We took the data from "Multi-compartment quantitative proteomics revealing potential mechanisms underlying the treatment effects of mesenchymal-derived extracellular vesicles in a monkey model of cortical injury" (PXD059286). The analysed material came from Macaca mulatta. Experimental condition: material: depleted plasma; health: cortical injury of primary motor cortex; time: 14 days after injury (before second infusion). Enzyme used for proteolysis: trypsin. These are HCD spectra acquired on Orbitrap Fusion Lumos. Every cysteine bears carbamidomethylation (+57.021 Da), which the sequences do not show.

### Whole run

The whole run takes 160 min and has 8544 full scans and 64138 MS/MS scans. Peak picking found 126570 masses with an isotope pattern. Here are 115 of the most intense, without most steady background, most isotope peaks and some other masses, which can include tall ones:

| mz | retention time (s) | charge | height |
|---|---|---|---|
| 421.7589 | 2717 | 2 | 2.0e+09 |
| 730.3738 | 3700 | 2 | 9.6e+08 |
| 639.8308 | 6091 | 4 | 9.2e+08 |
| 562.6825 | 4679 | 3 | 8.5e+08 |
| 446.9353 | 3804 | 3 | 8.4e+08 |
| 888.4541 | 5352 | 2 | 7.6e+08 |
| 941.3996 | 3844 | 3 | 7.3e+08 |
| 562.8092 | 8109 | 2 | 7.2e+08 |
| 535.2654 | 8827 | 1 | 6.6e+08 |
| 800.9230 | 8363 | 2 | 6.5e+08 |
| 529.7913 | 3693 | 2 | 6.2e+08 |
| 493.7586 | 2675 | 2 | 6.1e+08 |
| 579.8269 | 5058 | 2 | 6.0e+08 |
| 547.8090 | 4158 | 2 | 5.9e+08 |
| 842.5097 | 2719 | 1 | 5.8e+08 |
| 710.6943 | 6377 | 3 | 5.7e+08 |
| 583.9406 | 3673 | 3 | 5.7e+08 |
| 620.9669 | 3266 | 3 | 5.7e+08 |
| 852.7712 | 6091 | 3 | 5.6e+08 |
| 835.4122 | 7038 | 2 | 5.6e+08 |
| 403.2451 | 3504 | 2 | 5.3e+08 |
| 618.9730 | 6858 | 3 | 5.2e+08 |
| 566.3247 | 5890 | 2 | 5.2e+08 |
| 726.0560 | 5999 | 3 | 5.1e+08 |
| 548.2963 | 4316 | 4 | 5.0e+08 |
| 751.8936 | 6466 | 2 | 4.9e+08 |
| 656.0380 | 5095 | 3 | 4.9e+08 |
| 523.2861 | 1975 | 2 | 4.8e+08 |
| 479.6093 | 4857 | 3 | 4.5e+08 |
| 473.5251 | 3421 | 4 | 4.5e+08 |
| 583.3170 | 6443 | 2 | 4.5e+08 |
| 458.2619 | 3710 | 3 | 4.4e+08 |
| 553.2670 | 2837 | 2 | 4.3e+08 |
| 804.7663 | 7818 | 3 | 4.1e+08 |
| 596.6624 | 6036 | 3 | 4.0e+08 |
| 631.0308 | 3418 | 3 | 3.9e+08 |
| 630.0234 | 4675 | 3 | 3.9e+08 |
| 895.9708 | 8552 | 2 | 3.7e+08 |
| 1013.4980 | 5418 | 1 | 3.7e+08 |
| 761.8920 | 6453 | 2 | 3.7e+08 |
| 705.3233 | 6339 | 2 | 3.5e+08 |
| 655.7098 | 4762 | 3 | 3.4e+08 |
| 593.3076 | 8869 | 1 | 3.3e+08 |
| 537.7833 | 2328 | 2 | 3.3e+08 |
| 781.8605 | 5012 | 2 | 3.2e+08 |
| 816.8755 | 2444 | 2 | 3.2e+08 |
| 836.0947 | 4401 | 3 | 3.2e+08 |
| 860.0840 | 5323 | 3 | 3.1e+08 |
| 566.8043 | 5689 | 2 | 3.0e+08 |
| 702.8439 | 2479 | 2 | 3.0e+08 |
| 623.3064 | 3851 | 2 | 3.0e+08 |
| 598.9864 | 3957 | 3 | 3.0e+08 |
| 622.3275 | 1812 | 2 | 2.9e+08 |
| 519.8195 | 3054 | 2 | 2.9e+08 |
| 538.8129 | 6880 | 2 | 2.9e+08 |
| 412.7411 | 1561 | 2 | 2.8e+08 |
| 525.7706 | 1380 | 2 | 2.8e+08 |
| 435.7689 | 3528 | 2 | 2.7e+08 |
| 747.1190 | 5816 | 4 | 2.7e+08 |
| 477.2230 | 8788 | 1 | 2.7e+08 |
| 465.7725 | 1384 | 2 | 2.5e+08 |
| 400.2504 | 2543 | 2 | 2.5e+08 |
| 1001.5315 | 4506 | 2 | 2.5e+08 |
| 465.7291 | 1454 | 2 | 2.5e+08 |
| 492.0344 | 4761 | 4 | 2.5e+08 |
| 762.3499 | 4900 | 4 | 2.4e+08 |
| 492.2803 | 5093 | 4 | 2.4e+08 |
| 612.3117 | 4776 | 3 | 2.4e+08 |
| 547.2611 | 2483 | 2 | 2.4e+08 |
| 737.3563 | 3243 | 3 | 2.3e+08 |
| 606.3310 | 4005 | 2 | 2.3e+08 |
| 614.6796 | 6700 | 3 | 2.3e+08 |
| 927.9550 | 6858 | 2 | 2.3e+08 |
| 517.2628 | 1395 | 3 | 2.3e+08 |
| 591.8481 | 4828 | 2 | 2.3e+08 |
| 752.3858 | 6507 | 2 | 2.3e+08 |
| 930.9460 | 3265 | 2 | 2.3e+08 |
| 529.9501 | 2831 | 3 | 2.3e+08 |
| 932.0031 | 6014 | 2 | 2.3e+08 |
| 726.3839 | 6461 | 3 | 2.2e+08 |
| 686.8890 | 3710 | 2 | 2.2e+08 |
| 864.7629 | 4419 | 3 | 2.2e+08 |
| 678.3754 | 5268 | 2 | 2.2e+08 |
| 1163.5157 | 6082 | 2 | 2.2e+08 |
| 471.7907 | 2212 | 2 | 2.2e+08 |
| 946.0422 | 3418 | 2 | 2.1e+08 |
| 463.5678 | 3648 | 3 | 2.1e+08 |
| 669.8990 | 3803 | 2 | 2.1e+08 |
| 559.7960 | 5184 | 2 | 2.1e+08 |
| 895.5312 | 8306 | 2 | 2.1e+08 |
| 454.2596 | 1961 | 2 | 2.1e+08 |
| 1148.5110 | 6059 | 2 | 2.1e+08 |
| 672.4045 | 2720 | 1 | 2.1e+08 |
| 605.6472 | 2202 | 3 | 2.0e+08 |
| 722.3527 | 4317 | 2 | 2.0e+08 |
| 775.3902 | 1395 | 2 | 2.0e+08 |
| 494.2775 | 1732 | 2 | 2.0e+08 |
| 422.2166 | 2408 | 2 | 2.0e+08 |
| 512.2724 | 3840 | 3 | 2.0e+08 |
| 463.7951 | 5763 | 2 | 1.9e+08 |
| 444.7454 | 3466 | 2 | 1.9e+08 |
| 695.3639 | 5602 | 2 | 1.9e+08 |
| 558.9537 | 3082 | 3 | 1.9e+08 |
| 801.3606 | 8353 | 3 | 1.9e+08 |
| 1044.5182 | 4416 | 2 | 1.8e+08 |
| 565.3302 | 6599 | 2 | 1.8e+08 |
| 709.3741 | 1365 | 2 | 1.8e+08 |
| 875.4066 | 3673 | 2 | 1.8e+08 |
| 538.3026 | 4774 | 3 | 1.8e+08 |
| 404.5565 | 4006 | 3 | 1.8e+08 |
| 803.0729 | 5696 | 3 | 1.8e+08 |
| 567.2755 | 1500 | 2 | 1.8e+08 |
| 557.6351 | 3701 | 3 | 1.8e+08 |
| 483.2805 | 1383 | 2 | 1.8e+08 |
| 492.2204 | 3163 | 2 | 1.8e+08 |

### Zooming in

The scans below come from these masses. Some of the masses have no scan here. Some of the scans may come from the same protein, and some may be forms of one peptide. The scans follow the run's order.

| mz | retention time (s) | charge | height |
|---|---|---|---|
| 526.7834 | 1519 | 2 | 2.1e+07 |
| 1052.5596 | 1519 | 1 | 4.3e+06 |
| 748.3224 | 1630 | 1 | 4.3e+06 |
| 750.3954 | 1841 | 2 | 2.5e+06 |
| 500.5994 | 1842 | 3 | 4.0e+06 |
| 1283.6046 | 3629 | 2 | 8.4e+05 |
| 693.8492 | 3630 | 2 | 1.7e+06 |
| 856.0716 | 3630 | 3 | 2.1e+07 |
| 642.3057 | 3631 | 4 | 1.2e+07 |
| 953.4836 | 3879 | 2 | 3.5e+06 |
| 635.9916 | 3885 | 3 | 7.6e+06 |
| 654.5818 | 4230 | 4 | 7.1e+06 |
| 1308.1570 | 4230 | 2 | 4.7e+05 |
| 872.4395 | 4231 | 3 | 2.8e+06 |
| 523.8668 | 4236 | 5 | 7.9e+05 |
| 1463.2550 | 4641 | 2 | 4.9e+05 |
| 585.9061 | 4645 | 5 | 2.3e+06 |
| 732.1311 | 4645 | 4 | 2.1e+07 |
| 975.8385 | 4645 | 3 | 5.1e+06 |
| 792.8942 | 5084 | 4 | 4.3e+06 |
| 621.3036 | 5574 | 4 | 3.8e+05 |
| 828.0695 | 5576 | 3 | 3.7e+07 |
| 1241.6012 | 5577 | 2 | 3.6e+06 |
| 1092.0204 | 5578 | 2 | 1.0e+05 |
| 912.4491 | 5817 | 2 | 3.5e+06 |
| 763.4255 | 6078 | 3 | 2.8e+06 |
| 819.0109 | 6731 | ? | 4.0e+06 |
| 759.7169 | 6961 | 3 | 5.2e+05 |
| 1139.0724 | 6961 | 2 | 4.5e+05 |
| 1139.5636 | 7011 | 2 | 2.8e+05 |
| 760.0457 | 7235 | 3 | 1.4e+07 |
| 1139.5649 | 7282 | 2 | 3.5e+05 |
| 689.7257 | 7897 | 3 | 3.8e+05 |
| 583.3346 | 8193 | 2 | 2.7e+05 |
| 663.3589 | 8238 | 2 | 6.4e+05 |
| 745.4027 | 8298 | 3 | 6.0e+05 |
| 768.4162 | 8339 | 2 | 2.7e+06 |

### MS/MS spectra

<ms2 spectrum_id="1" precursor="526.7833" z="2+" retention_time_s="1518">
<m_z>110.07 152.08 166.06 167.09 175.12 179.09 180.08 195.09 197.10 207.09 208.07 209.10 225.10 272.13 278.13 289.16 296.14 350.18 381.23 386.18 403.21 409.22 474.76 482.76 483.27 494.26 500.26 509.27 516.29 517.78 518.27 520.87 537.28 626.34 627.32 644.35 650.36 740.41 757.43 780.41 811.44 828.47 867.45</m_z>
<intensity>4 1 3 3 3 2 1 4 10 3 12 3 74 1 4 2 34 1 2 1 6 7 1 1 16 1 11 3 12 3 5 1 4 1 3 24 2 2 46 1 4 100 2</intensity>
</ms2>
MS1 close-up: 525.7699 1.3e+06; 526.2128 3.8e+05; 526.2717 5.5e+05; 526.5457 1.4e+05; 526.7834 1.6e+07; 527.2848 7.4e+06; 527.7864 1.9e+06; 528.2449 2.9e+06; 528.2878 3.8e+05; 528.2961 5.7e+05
First choice: SHALQLNNR [0.99]
Ions assigned:
110.07 → imm(H)
175.12 → y1
197.10 → a2
207.09 → b2-H2O
209.10 → internal-HA
225.10 → b2
272.13 → y2-NH3
278.13 → b3-H2O
289.16 → y2
296.14 → b3
381.23 → a4
386.18 → y3-NH3
403.21 → y3
409.22 → b4
474.76 → y8-NH3++
483.27 → y8++
516.29 → y4
517.78 → precursor-H2O++
518.27 → precursor-NH3++
537.28 → b5
627.32 → y5-NH3
644.35 → y5
650.36 → b6
740.41 → y6-NH3
757.43 → y6
811.44 → y7-NH3
828.47 → y7

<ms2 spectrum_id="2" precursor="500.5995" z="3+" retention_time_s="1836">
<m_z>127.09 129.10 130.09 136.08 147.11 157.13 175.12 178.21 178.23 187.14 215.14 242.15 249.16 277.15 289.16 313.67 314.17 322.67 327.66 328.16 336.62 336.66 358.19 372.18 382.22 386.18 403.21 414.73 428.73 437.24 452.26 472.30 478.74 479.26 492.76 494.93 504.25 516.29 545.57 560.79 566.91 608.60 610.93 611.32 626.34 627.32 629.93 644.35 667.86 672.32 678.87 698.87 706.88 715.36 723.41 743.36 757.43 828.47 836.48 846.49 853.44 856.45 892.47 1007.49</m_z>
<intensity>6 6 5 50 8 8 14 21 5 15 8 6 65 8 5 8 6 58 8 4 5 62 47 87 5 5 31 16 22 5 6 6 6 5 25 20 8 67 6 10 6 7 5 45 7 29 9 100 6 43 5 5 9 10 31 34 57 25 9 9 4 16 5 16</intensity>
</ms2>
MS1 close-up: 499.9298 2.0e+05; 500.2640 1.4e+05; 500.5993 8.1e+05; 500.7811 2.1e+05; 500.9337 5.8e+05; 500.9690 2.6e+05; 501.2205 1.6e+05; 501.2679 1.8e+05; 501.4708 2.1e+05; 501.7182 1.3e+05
Compared with scan 1, the neutral mass is about 447.22 Da heavier. Recurring here: that scan's y1, y2, y3, y4, y5, y6 and y7. Moved by the same mass, divided by the ion's charge: that scan's b2 to 672.32 (b6 here), b3 to 743.36 (b7 here), b4 to 856.45 (b8 here), y8++ to 706.88 (y12++ here).
First choice: SGFRSHALQLNNR [0.99]
Ions assigned:
175.12 → y1
242.15 → internal-LQ
289.16 → y2
314.17 → y5-NH3++
327.66 → b6-H2O++
336.66 → b6++
372.18 → b7++
386.18 → y3-NH3
403.21 → y3
428.73 → b8++
492.76 → b9++
494.93 → precursor-NH3+++
516.29 → y4
627.32 → y5-NH3
644.35 → y5
672.32 → b6
706.88 → y12++
715.36 → a7
743.36 → b7
757.43 → y6
828.47 → y7
856.45 → b8

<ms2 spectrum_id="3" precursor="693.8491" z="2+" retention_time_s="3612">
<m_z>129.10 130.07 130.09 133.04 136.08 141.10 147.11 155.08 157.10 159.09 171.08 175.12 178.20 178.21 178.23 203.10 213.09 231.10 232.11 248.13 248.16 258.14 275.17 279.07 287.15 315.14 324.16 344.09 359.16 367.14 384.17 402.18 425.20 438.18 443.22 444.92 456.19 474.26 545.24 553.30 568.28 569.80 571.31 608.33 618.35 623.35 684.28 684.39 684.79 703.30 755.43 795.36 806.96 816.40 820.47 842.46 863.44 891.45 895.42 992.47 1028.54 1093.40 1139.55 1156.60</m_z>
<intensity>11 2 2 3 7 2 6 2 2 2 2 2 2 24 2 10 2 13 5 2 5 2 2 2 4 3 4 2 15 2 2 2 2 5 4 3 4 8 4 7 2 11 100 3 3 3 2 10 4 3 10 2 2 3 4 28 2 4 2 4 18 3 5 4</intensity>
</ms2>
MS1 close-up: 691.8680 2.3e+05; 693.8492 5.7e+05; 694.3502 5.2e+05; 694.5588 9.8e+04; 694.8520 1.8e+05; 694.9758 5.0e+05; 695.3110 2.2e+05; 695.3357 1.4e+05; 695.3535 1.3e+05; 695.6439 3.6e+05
First choice: TEQWSALPPETK [0.99]
Ions assigned:
129.10 → y1-H2O
130.09 → y1-NH3
147.11 → y1
159.09 → imm(W)
203.10 → a2
213.09 → b2-H2O
231.10 → b2
248.16 → y2
287.15 → internal-QW-CO
315.14 → internal-QW
324.16 → internal-PPE
359.16 → b3
384.17 → internal-QWS-H2O
402.18 → internal-QWS
425.20 → internal-PPET
474.26 → y4
545.24 → b4
553.30 → y5-H2O
569.80 → y10-H2O++
571.31 → y5
684.39 → y6
703.30 → b6
755.43 → y7
842.46 → y8
1028.54 → y9
1156.60 → y10

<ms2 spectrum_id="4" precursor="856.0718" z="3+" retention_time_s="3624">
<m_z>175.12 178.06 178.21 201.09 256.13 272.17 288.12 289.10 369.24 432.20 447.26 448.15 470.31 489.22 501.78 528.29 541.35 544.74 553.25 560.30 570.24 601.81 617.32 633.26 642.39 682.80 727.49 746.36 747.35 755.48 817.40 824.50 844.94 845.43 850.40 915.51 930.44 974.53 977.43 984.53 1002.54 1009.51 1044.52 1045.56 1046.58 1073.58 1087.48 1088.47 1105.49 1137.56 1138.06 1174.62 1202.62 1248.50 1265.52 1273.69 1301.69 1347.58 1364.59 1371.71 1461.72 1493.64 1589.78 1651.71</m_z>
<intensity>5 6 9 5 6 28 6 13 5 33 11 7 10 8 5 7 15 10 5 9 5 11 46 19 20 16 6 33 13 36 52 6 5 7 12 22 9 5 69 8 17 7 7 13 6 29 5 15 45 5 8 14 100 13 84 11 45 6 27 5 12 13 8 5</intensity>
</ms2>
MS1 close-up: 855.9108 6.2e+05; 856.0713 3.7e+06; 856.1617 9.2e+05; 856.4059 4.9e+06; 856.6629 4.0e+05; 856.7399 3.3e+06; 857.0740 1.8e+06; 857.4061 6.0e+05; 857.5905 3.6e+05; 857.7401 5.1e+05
First choice: SRLLATLCSAEVCQCAEGKCPR [0.99]
Ions assigned:
175.12 → y1
201.09 → internal-AE
272.17 → y2
288.12 → internal-SAE
289.10 → internal-CQ
369.24 → b7-H2O++
432.20 → y3
448.15 → internal-CSAE
470.31 → b4
489.22 → y8++
501.78 → b9++
528.29 → b10-H2O++
541.35 → b5
544.74 → y9-NH3++
553.25 → y9++
560.30 → y4
601.81 → b11++
617.32 → y5
633.26 → y10++
642.39 → b6
682.80 → y11++
727.49 → a7
746.36 → y6
755.48 → b7
817.40 → y7
850.40 → precursor-NH3+++
915.51 → b8
977.43 → y8
984.53 → b9-H2O
1002.54 → b9
1073.58 → b10
1087.48 → y9-H2O
1088.47 → y9-NH3
1105.49 → y9
1174.62 → a11
1202.62 → b11
1248.50 → y10-NH3
1265.52 → y10
1273.69 → a12
1301.69 → b12
1364.59 → y11
1461.72 → b13
1493.64 → y12
1589.78 → b14
1651.71 → y14

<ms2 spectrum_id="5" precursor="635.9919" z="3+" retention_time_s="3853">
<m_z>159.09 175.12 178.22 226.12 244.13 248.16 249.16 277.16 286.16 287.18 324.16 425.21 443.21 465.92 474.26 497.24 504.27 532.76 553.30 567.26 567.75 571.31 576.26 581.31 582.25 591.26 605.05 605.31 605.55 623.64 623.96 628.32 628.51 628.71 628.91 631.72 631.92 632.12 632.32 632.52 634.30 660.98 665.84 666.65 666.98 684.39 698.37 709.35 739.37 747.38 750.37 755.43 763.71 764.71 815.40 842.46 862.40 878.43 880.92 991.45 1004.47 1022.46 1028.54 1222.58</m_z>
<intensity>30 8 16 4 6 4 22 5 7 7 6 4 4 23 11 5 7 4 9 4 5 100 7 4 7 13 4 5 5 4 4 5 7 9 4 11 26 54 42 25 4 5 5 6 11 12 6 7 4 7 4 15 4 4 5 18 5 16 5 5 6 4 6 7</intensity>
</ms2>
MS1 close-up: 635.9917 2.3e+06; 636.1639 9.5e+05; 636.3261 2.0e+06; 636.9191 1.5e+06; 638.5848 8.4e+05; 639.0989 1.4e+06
Compared with scan 3, the neutral mass is about 519.27 Da heavier. The peaks in common include that scan's y2, y4, y5, y6, y7, y8 and y9. Shifted by that mass: that scan's b2 to 750.37 (b6 here), b3 to 878.43 (b7 here), b6 to 1222.58 (b10 here).
First choice: YLDKTEQWSALPPETK [0.99]
Ions assigned:
159.09 → imm(W)
244.13 → internal-DK
248.16 → y2
249.16 → a2
277.16 → b2
286.16 → y5++
324.16 → internal-PPE
425.21 → internal-PPET
474.26 → y4
532.76 → b8++
553.30 → y5-H2O
571.31 → y5
684.39 → y6
750.37 → b6
755.43 → y7
842.46 → y8
878.43 → b7
1028.54 → y9
1222.58 → b10

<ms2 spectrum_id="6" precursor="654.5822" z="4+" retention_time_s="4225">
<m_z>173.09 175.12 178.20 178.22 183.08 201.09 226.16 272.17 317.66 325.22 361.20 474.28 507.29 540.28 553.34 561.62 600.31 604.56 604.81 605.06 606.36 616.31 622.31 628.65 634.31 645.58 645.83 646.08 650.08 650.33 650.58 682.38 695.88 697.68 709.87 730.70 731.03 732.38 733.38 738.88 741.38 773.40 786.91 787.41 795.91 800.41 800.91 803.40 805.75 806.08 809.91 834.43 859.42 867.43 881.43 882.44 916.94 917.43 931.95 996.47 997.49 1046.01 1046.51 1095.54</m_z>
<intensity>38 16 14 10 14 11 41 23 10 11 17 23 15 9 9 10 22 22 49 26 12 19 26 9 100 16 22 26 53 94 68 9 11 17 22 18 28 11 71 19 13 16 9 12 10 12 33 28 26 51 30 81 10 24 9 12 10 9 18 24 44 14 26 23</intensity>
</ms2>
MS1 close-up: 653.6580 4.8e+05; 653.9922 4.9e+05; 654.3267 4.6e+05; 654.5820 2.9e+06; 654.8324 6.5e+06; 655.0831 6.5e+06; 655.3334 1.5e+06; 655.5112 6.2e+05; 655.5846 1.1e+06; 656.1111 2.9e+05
First choice: EAPKVVEEQESRVHYTVCIWR [0.99]
Ions assigned:
173.09 → a2
175.12 → y1
183.08 → b2-H2O
201.09 → b2
226.16 → internal-PK
317.66 → y4++
325.22 → internal-PKV
361.20 → y2
474.28 → y3
507.29 → b5-H2O
540.28 → b14+++
553.34 → internal-PKVVE
604.56 → y19++++
604.81 → y19++++ isotope
605.06 → y19++++ 2nd isotope
606.36 → b6-H2O
634.31 → y4
650.08 → precursor-H2O++++
650.33 → precursor-NH3++++
650.58 → precursor-NH3++++ isotope
682.38 → internal-PKVVEE
697.68 → y16+++
730.70 → y17+++
731.03 → y17+++ isotope
732.38 → b13-H2O++
733.38 → y5
738.88 → y11++
741.38 → b13++
773.40 → y18+++
800.91 → b14-H2O++
803.40 → y12++
805.75 → y19+++
806.08 → y19+++ isotope
809.91 → b14++
834.43 → y6
867.43 → y13++
931.95 → y14++
996.47 → y15++
997.49 → y7
1046.01 → y16++
1046.51 → y16++ isotope
1095.54 → y17++

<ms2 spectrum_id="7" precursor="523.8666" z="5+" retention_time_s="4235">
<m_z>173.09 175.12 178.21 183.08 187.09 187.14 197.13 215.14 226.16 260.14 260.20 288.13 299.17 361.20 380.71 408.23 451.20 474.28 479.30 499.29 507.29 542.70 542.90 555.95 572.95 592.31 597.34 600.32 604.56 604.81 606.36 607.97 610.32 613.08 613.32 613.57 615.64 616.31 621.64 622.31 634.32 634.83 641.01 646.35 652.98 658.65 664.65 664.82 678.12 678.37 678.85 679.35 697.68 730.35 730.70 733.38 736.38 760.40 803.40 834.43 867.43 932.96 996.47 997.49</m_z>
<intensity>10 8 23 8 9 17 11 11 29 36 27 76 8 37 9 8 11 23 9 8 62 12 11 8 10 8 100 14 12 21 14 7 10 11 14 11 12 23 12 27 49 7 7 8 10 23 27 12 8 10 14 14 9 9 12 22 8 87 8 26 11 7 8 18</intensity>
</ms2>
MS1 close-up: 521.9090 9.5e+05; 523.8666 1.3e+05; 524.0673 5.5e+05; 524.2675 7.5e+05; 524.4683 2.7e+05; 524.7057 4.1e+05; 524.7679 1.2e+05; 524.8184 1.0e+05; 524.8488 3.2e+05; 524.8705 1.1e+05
Same neutral mass as scan 6, in a different charge state and at about the same time. Shared peaks include scan 6's y5, y6, y7, y12++, y13++, y15++, y16+++ and y17+++.
First choice: EAPKVVEEQESRVHYTVCIWR [0.99]
Ions assigned:
173.09 → a2
175.12 → y1
183.08 → b2-H2O
361.20 → y2
408.23 → b4-H2O
474.28 → y3
507.29 → b5-H2O
606.36 → b6-H2O
616.31 → y4-H2O
621.64 → y14+++
634.32 → y4
664.65 → y15+++
697.68 → y16+++
730.70 → y17+++
733.38 → y5
803.40 → y12++
834.43 → y6
867.43 → y13++
932.96 → b16-H2O++
996.47 → y15++
997.49 → y7

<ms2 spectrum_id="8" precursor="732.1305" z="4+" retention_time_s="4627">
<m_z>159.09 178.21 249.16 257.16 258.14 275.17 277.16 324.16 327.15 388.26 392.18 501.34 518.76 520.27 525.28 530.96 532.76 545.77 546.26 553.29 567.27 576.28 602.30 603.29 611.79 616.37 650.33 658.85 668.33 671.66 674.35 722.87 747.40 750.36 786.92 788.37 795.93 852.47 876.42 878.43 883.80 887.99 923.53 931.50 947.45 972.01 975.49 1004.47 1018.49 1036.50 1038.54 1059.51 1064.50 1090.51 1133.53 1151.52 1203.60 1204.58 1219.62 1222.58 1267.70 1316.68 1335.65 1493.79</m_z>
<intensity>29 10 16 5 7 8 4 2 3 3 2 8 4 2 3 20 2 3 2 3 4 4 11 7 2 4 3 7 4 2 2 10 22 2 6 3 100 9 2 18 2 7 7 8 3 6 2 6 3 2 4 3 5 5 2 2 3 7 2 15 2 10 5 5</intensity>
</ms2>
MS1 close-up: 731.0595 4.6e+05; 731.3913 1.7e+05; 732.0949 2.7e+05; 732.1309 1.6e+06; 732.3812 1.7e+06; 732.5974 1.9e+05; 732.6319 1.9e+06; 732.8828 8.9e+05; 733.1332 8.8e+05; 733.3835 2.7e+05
Relative to scan 5, this peptide measures about 1019.54 Da heavier. The peaks in common include that scan's b2, b6, b7, b8++ and b10. Moved by the same mass, divided by the ion's charge: scan 5's y2 to 1267.70 (y11 here), y4 to 1493.79 (y13 here), y5++ to 795.93 (y14++ here).
First choice: YLDKTEQWSALPPETKDHAVDLIQK [0.99]
Ions assigned:
159.09 → imm(W)
249.16 → a2
257.16 → y2-H2O
258.14 → y2-NH3
275.17 → y2
277.16 → b2
324.16 → internal-PPE
388.26 → y3
392.18 → b3
501.34 → y4
520.27 → b4
530.96 → y14+++
532.76 → b8++
567.27 → b9-H2O++
576.28 → b9++
611.79 → b10++
616.37 → y5
668.33 → b11++
747.40 → y13++
750.36 → b6
786.92 → y14-H2O++
795.93 → y14++
852.47 → y15++
878.43 → b7
883.80 → y23+++
887.99 → y16++
923.53 → y8
931.50 → y17++
1036.50 → a8
1038.54 → y9
1064.50 → b8
1133.53 → b9-H2O
1151.52 → b9
1204.58 → b10-H2O
1222.58 → b10
1267.70 → y11
1316.68 → y23-NH3++
1335.65 → b11
1493.79 → y13

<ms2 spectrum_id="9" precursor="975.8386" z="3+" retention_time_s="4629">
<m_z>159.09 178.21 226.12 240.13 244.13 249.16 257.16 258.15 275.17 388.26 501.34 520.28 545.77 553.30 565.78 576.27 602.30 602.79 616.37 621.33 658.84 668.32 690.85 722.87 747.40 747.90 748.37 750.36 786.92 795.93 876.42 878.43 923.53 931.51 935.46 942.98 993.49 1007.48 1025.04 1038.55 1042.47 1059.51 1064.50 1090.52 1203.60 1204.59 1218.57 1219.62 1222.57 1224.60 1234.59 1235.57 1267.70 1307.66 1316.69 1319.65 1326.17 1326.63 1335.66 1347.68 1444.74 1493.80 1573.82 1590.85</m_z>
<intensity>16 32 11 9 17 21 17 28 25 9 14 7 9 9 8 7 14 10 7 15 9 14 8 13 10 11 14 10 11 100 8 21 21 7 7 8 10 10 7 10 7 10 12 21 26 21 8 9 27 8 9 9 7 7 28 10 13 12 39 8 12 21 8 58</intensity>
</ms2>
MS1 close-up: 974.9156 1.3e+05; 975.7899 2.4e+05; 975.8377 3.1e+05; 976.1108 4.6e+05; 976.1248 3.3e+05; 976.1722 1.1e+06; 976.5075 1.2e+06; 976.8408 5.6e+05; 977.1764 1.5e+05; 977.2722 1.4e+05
Same neutral mass as scan 8, at another charge and at about the same time. Recurring here: scan 8's y5, y8, y9, y11, y13, y13++, y14++ and y17++.
First choice: YLDKTEQWSALPPETKDHAVDLIQK [0.99]
Ions assigned:
159.09 → imm(W)
244.13 → internal-DK
249.16 → a2
257.16 → y2-H2O
258.15 → y2-NH3
275.17 → y2
388.26 → y3
501.34 → y4
520.28 → b4
553.30 → internal-PPETK
576.27 → b9++
602.79 → b10-H2O++
616.37 → y5
621.33 → b5
668.32 → b11++
747.40 → y13++
747.90 → y13++ isotope
750.36 → b6
786.92 → y14-H2O++
795.93 → y14++
878.43 → b7
923.53 → y8
931.51 → y17++
935.46 → b16-H2O++
993.49 → b17-NH3++
1038.55 → y9
1064.50 → b8
1203.60 → y21++
1204.59 → b21-NH3++
1222.57 → b10
1267.70 → y11
1307.66 → a11
1316.69 → y23-NH3++
1326.17 → b23++
1335.66 → b11
1493.80 → y13
1573.82 → y14-NH3
1590.85 → y14

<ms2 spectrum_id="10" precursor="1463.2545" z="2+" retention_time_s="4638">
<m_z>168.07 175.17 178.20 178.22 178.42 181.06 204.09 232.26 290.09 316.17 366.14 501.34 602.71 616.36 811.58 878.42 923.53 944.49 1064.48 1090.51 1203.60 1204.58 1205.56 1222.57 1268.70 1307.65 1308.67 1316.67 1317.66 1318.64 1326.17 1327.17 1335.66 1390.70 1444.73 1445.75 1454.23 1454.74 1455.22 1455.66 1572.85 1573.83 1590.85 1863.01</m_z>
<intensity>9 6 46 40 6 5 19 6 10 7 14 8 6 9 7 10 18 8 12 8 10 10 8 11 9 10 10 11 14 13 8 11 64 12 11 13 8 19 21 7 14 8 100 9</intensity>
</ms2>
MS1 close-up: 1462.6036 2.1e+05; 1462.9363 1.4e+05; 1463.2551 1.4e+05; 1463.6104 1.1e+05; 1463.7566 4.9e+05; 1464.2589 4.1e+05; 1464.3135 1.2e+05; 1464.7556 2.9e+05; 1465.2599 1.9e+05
Same neutral mass as scan 9, in a different charge state and at about the same time. Recurring here: that scan's b10, b11, b23++, y4, y5, y8, y14 and y21++.
First choice: YLDKTEQWSALPPETKDHAVDLIQK [0.90]
Ions assigned:
501.34 → y4
616.36 → y5
878.42 → b7
923.53 → y8
944.49 → b16++
1064.48 → b8
1203.60 → y21++
1204.58 → b10-H2O
1205.56 → b10-NH3
1222.57 → b10
1307.65 → a11
1316.67 → y23-NH3++
1317.66 → b11-H2O
1318.64 → b11-NH3
1326.17 → b23++
1335.66 → b11
1454.23 → precursor-H2O++
1454.74 → precursor-NH3++
1572.85 → y14-H2O
1573.83 → y14-NH3
1590.85 → y14

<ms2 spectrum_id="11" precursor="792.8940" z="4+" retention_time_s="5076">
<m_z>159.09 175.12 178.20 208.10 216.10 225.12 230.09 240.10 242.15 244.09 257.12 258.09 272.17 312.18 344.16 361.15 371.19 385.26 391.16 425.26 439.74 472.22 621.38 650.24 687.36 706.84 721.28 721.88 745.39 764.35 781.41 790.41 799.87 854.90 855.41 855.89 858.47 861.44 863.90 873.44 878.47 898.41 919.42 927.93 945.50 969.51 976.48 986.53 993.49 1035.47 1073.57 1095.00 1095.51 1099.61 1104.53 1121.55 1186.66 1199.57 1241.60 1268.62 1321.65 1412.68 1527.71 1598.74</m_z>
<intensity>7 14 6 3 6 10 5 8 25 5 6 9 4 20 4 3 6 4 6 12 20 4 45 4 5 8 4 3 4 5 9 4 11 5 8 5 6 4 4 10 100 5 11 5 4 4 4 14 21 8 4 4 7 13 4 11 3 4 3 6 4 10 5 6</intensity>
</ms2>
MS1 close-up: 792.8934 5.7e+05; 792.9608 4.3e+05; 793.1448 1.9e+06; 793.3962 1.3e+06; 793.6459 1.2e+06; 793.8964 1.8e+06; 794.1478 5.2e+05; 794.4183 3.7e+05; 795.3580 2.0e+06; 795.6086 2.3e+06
First choice: LQETSKWLLSQQQADGSFQDPCPVIHR [0.99]
Ions assigned:
159.09 → imm(W)
175.12 → y1
216.10 → internal-SQ
225.12 → b2-NH3
230.09 → internal-PC-CO
242.15 → b2
244.09 → internal-QD
257.12 → internal-QQ
258.09 → internal-PC
312.18 → y2
344.16 → internal-SQQ
371.19 → b3
391.16 → internal-FQD
425.26 → y3
439.74 → y7++
621.38 → y5
687.36 → b6
706.84 → y12++
721.88 → b12++
764.35 → y13++
781.41 → y6
799.87 → y14++
854.90 → y15-H2O++
855.41 → y15-H2O++ isotope
861.44 → y7-NH3
863.90 → y15++
873.44 → b7
878.47 → y7
919.42 → y16-NH3++
927.93 → y16++
976.48 → y25+++
986.53 → b8
993.49 → y8
1035.47 → y18++
1099.61 → b9
1104.53 → y9-NH3
1121.55 → y9
1186.66 → b10
1241.60 → y21++
1268.62 → y10
1412.68 → y12
1527.71 → y13
1598.74 → y14

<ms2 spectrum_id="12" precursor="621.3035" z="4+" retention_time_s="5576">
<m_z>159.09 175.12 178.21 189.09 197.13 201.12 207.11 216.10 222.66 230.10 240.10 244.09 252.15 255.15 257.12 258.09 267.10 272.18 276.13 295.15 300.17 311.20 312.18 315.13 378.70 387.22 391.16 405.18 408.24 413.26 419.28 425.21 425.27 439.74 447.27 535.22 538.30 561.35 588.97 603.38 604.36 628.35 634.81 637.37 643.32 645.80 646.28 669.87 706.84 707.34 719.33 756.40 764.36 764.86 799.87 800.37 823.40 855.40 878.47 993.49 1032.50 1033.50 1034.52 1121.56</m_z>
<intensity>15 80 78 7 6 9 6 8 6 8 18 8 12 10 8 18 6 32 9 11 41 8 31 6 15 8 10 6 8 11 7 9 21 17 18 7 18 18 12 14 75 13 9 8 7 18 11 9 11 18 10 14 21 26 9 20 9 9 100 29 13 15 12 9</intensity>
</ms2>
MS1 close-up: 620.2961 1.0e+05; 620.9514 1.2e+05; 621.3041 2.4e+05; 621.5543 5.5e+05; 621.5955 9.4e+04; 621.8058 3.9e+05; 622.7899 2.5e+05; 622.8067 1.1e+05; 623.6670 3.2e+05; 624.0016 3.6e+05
Relative to scan 11, this peptide measures about 686.36 Da lighter. Recurring here: that scan's y3, y7, y7++, y8, y9, y12++, y13++ and y14++. Shifted by that mass: scan 11's b8 to 300.17 (b2 here), b9 to 413.26 (b3 here).
First choice: WLLSQQQADGSFQDPCPVIHR [0.99]
Ions assigned:
159.09 → imm(W)
175.12 → y1
197.13 → internal-PV
201.12 → internal-LS
216.10 → internal-SQ
230.10 → internal-PC-CO
244.09 → internal-QD
257.12 → internal-QQ
258.09 → internal-PC
272.18 → a2
276.13 → internal-FQ
295.15 → y2-NH3
300.17 → b2
311.20 → y5++
312.18 → y2
315.13 → internal-QAD
391.16 → internal-FQD
408.24 → y3-NH3
413.26 → b3
425.27 → y3
439.74 → y7++
604.36 → y5-NH3
628.35 → b5
634.81 → y10++
706.84 → y12++
707.34 → y12++ isotope
756.40 → b6
764.36 → y13++
764.86 → y13++ isotope
799.87 → y14++
855.40 → y15-NH3++
878.47 → y7
993.49 → y8
1121.56 → y9

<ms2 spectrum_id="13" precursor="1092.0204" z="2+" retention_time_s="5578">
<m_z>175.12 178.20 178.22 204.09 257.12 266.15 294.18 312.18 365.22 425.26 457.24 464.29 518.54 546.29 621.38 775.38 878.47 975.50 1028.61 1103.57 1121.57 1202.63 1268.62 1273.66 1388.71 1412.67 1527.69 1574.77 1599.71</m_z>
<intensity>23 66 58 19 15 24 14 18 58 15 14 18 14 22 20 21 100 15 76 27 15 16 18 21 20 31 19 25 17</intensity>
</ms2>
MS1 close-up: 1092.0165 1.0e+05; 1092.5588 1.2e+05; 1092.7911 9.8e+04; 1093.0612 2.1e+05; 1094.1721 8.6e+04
Relative to scan 12, this peptide measures about 299.16 Da lighter. Recurring here: that scan's y1, y2, y3, y7 and y9. Moved by the same mass: that scan's b6 to 457.24 (b4 here).
First choice: LSQQQADGSFQDPCPVIHR [0.99]
Ions assigned:
175.12 → y1
312.18 → y2
425.26 → y3
457.24 → b4
621.38 → y5
878.47 → y7
975.50 → y8-H2O
1121.57 → y9
1268.62 → y10
1412.67 → y12
1527.69 → y13

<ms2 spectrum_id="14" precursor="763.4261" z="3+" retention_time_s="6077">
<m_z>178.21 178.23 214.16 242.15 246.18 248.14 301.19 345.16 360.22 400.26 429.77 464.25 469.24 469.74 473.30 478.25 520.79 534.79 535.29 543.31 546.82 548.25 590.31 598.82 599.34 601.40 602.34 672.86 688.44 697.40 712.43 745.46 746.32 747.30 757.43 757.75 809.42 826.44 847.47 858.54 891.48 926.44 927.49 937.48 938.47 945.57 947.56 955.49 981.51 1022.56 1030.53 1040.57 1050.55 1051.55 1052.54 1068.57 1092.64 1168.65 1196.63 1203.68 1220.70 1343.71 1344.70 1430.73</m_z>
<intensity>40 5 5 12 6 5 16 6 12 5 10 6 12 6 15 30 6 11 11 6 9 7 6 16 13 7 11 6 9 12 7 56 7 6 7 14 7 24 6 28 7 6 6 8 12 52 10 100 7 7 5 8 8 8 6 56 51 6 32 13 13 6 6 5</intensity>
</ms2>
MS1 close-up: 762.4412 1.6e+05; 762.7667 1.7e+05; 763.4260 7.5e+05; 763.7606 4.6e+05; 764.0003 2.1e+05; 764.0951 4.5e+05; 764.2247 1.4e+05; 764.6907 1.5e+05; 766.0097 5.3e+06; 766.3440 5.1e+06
First choice: QIRGLEEELQFSLGSKINVK [0.99]
Ions assigned:
214.16 → a2
242.15 → b2
246.18 → y2
360.22 → y3
429.77 → y8++
469.24 → b8-H2O++
469.74 → b8-NH3++
478.25 → b8++
534.79 → b9++
535.29 → b9++ isotope
546.82 → y10++
590.31 → b10-NH3++
598.82 → b10++
601.40 → y5
602.34 → y11-NH3++
688.44 → y6
697.40 → b6
745.46 → y7
757.43 → precursor-H2O+++
757.75 → precursor-NH3+++
809.42 → b7-NH3
826.44 → b7
858.54 → y8
927.49 → a8
937.48 → b8-H2O
938.47 → b8-NH3
945.57 → y9
955.49 → b8
1040.57 → a9
1050.55 → b9-H2O
1051.55 → b9-NH3
1068.57 → b9
1092.64 → y10
1196.63 → b10
1203.68 → y11-NH3
1220.70 → y11
1343.71 → b11
1344.70 → b11 isotope
1430.73 → b12

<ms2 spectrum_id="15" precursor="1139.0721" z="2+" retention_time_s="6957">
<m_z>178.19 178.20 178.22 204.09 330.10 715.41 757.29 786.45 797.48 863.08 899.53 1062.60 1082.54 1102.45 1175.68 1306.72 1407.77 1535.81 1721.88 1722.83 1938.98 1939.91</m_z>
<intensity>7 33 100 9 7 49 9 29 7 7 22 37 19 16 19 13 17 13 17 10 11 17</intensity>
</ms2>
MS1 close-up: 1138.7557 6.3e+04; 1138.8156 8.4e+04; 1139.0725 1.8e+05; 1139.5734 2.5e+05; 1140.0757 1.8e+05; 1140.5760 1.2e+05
First choice: LPQGCGEQTMIYLAPTLAASR [0.99]
Ions assigned:
715.41 → y7
786.45 → y8
899.53 → y9
1062.60 → y10
1082.54 → y20++
1102.45 → b10
1175.68 → y11
1306.72 → y12
1407.77 → y13
1535.81 → y14
1721.88 → y16

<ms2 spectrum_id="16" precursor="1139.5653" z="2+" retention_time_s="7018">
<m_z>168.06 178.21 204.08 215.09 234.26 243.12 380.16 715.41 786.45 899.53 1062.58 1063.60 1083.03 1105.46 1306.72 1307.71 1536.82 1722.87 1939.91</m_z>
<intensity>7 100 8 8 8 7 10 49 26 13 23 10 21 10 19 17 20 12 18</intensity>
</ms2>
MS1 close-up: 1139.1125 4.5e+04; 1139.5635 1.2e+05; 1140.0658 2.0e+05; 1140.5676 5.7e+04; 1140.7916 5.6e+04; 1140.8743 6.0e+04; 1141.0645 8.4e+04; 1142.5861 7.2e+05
Against scan 15, the neutral mass is about 0.99 Da heavier. The peaks in common include that scan's y7, y8, y9, y10 and y12. Moved by the same mass, divided by the ion's charge: that scan's y14 to 1536.82, y16 to 1722.87, y20++ to 1083.03.
First choice: LPQGCGEQ[Deamidated]TMIYLAPTLAASR [0.85]
Ions assigned:
715.41 → y7
786.45 → y8
899.53 → y9
1062.58 → y10
1083.03 → y20++
1306.72 → y12
1536.82 → y14
1722.87 → y16
1939.91 → y18

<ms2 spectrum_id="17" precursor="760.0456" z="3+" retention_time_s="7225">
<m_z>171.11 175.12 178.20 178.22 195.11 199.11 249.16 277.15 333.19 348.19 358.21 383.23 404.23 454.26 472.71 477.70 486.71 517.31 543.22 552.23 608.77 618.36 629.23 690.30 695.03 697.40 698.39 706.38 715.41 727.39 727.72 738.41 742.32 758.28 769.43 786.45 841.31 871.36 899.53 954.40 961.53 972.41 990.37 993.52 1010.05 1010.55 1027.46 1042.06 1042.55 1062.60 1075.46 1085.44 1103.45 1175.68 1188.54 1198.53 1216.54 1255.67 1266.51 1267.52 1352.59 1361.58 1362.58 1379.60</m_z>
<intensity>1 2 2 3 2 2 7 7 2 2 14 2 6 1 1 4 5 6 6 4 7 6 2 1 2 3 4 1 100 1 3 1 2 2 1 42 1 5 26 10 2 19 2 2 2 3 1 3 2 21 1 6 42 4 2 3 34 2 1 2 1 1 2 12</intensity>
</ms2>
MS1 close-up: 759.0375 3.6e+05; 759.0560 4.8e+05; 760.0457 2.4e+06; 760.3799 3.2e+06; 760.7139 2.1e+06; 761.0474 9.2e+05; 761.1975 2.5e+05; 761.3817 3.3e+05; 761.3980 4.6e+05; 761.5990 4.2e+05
The same neutral mass as scan 16, at another charge, but 3 min later. Recurring here: that scan's y7, y8, y9 and y10.
First choice: LPQGCGEQ[Deamidated]TMIYLAPTLAASR [0.80]; or LPQ[Deamidated]GCGEQTMIYLAPTLAASR [0.15]
The fragments leave the site open.
Ions assigned, assuming the first:
171.11 → internal-PT-CO
175.12 → y1
199.11 → internal-PT
249.16 → internal-IY-CO
277.15 → internal-IY
333.19 → y3
348.19 → internal-YLA
358.21 → y7++
383.23 → internal-LAPT
404.23 → y4
517.31 → y5
618.36 → y6
629.23 → internal-PQGCGE
697.40 → y7-H2O
698.39 → y7-NH3
715.41 → y7
742.32 → b7
786.45 → y8
871.36 → b8
899.53 → y9
954.40 → b9-H2O
972.41 → b9
1062.60 → y10
1075.46 → a10
1085.44 → b10-H2O
1103.45 → b10
1175.68 → y11
1188.54 → a11
1198.53 → b11-H2O
1216.54 → b11
1361.58 → b12-H2O
1362.58 → b12-NH3
1379.60 → b12

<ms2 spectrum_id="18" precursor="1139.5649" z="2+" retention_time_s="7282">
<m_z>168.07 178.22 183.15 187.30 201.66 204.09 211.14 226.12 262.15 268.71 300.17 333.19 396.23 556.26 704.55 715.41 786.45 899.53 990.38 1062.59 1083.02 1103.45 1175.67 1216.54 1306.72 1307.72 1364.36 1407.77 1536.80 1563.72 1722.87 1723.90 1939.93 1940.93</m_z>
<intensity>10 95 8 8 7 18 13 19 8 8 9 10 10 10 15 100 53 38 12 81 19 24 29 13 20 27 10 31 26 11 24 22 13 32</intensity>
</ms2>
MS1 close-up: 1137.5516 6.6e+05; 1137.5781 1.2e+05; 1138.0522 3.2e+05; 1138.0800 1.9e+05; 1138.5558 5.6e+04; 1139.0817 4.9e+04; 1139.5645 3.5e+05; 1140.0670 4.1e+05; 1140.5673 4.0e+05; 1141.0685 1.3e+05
Same precursor as scan 16, but 4 min later. Shared peaks include that scan's y8, y9, y10, y12, y14, y16, y18 and y20++.
First choice: LPQGCGEQ[Deamidated]TMIYLAPTLAASR [0.99]
Ions assigned:
183.15 → a2
211.14 → b2
226.12 → internal-PQ
262.15 → y2
333.19 → y3
396.23 → b4
556.26 → b5
715.41 → y7
786.45 → y8
899.53 → y9
1062.59 → y10
1083.02 → y20++
1103.45 → b10
1175.67 → y11
1216.54 → b11
1306.72 → y12
1307.72 → y12 isotope
1407.77 → y13
1536.80 → y14
1563.72 → b14
1722.87 → y16
1939.93 → y18

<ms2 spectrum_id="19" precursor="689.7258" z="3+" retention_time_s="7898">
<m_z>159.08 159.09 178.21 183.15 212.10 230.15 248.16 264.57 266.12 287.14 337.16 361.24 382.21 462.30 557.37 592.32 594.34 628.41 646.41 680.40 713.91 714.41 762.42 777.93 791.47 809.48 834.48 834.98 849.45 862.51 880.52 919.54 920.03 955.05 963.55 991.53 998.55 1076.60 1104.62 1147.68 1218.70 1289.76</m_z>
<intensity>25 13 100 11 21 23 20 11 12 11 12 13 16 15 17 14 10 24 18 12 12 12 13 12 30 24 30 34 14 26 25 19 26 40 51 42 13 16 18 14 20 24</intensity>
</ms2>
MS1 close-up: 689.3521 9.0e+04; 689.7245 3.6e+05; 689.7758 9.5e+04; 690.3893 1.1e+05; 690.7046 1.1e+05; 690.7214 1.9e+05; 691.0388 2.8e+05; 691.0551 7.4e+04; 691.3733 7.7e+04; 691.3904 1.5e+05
First choice: none found

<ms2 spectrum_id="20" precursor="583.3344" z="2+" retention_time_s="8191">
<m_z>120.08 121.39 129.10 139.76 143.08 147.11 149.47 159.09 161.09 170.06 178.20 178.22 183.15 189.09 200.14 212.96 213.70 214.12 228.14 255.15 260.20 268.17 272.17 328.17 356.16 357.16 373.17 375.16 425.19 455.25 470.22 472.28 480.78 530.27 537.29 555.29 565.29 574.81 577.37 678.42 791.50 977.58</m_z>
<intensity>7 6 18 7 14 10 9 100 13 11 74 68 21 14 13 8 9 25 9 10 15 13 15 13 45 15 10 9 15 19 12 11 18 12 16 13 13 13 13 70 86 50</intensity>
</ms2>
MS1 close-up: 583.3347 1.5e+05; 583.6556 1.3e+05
First choice: STWLTAFVLK [0.99]
Ions assigned:
120.08 → imm(F)
129.10 → y1-H2O
147.11 → y1
159.09 → imm(W)
161.09 → a2
189.09 → b2
260.20 → y2
357.16 → b3-H2O
375.16 → b3
480.78 → y8-NH3++
577.37 → y5
678.42 → y6
791.50 → y7
977.58 → y8

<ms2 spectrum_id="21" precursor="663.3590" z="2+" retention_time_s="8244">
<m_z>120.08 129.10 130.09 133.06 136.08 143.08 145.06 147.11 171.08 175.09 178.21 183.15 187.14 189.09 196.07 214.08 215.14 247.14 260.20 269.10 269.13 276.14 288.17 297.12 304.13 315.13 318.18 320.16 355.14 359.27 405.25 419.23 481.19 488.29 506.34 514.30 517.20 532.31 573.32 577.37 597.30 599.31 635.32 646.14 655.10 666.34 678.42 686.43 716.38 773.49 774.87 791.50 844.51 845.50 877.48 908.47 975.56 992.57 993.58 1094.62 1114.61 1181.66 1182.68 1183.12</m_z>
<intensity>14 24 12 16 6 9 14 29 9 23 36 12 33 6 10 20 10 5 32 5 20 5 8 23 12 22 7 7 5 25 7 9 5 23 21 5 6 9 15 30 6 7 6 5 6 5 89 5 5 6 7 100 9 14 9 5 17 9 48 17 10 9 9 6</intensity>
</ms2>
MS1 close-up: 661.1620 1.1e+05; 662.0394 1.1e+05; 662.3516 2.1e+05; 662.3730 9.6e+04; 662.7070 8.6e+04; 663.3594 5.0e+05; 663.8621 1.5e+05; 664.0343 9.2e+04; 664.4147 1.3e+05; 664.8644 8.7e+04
Compared with scan 20, this peptide measures about 160.05 Da heavier. The peaks in common include scan 20's y1, y2, y5, y6 and y7.
First choice: GSSTW[Oxidation]LTAFVLK [0.90]
Ions assigned:
120.08 → imm(F)
129.10 → y1-H2O
130.09 → y1-NH3
145.06 → b2
147.11 → y1
171.08 → internal-ST-H2O
187.14 → internal-LT-CO
189.09 → internal-ST
214.08 → b3-H2O
215.14 → internal-LT
247.14 → internal-FV
260.20 → y2
276.14 → internal-TW[Oxidation]-CO
304.13 → internal-TW[Oxidation]
315.13 → b4-H2O
318.18 → internal-AFV
320.16 → internal-TAF
359.27 → y3
419.23 → internal-TAFV
488.29 → y8-H2O++
506.34 → y4
517.20 → b5-H2O
577.37 → y5
678.42 → y6
773.49 → y7-H2O
791.50 → y7
975.56 → y8-H2O
993.58 → y8
1094.62 → y9
1181.66 → y10

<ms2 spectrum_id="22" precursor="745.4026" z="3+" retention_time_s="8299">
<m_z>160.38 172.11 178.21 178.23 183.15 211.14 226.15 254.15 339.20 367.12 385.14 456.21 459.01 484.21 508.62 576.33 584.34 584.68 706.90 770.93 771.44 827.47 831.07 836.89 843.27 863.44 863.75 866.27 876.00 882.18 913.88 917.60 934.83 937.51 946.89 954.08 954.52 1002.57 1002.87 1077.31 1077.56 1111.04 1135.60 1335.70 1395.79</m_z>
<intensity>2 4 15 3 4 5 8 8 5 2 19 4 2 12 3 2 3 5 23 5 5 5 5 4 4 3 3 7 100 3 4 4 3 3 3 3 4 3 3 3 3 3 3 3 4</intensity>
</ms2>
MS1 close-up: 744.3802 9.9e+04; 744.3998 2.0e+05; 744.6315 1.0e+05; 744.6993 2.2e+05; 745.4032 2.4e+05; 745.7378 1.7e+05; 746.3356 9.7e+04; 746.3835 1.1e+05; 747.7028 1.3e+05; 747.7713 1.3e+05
First choice: DDPGVPLQPVTPLQLFEGRR [0.90]
Ions assigned:
183.15 → internal-PL-CO
211.14 → internal-PL
254.15 → internal-PGV
339.20 → internal-PLQ
367.12 → b4-H2O
385.14 → b4
456.21 → a5
484.21 → b5
706.90 → y12++
770.93 → y13++
827.47 → y14++
876.00 → y15++
1002.57 → y18++

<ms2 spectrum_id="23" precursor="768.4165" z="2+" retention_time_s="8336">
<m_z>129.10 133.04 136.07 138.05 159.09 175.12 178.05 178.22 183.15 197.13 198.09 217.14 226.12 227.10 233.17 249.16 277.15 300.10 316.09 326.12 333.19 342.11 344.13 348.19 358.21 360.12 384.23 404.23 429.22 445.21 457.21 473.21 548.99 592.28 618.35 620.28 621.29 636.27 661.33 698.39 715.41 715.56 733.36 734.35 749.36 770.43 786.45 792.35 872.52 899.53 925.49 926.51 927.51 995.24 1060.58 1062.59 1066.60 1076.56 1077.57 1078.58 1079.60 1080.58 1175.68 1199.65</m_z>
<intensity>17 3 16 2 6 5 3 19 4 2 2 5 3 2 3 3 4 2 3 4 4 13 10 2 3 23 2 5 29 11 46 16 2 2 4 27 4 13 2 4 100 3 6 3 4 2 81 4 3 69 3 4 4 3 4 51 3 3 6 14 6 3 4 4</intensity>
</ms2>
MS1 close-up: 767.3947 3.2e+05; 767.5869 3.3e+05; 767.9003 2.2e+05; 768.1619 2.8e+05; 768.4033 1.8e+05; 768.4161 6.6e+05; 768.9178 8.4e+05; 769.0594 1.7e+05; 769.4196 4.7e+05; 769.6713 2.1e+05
Relative to scan 15, this peptide measures about 741.31 Da lighter. Recurring here: scan 15's y7, y8, y9, y10 and y11.
First choice: QTMIYLAPTLAASR [0.99]
Ions assigned:
136.07 → imm(Y)
175.12 → y1
249.16 → internal-IY-CO
277.15 → internal-IY
333.19 → y3
344.13 → b3-NH3
348.19 → internal-YLA
358.21 → y7++
404.23 → y4
457.21 → b4-NH3
620.28 → b5-NH3
698.39 → y7-NH3
715.41 → y7
733.36 → b6-NH3
786.45 → y8
899.53 → y9
1062.59 → y10
1175.68 → y11

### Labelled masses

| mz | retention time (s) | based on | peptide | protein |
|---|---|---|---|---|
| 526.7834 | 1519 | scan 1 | SHALQLNNR | C4B |
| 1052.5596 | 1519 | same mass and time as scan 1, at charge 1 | SHALQLNNR | C4B |
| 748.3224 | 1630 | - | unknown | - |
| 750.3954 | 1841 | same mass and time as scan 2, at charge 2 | SGFRSHALQLNNR | C4B |
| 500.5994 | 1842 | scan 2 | SGFRSHALQLNNR | C4B |
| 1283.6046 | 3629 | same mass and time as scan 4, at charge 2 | SRLLATLCSAEVCQCAEGKCPR | C4B |
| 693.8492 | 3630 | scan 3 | TEQWSALPPETK | C4B |
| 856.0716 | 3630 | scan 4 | SRLLATLCSAEVCQCAEGKCPR | C4B |
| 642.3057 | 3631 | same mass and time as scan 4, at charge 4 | SRLLATLCSAEVCQCAEGKCPR | C4B |
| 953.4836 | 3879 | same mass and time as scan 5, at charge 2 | YLDKTEQWSALPPETK | C4B |
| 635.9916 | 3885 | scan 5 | YLDKTEQWSALPPETK | C4B |
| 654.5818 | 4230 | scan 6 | EAPKVVEEQESRVHYTVCIWR | C4B |
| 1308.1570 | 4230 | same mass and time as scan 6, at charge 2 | EAPKVVEEQESRVHYTVCIWR | C4B |
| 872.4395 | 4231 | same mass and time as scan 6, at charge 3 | EAPKVVEEQESRVHYTVCIWR | C4B |
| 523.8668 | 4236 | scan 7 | EAPKVVEEQESRVHYTVCIWR | C4B |
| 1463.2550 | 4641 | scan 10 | YLDKTEQWSALPPETKDHAVDLIQK | C4B |
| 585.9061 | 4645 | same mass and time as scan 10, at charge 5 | YLDKTEQWSALPPETKDHAVDLIQK | C4B |
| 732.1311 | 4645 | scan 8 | YLDKTEQWSALPPETKDHAVDLIQK | C4B |
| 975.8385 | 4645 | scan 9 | YLDKTEQWSALPPETKDHAVDLIQK | C4B |
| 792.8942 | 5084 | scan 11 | LQETSKWLLSQQQADGSFQDPCPVIHR | C4B |
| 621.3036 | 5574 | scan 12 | WLLSQQQADGSFQDPCPVIHR | C4B |
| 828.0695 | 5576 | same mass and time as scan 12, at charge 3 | WLLSQQQADGSFQDPCPVIHR | C4B |
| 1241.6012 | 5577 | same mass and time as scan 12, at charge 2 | WLLSQQQADGSFQDPCPVIHR | C4B |
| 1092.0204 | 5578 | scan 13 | LSQQQADGSFQDPCPVIHR | C4B |
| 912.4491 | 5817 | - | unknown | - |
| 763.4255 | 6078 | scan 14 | QIRGLEEELQFSLGSKINVK | C4B |
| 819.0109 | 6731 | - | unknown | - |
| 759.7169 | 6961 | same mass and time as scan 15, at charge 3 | LPQGCGEQTMIYLAPTLAASR | C4B |
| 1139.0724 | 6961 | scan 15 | LPQGCGEQTMIYLAPTLAASR | C4B |
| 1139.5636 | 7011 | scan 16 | LPQGCGEQ[Deamidated]TMIYLAPTLAASR | C4B |
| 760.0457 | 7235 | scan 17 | LPQGCGEQ[Deamidated]TMIYLAPTLAASR (site uncertain) | C4B |
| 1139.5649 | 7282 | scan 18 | LPQGCGEQ[Deamidated]TMIYLAPTLAASR | C4B |
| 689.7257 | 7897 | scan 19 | unknown | - |
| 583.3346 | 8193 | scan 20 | STWLTAFVLK | C4B |
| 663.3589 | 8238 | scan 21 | GSSTW[Oxidation]LTAFVLK | C4B |
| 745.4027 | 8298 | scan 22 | DDPGVPLQPVTPLQLFEGRR | C4B |
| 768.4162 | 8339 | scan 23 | QTMIYLAPTLAASR | C4B |

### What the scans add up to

- Scans 1, 2, 3, 4, 5, 6, 7, 8, 9, 10, 11, 12, 13, 14, 15, 16, 17, 18, 20, 21, 22 and 23: 16 peptides of Complement C4-B preproprotein (C4B, H9YW54). These scans cover residues 1006-1051, 1073-1084, 1100-1126, 1337-1369, 1429-1448, 1454-1474 and 1576-1597 of its 1744 residues.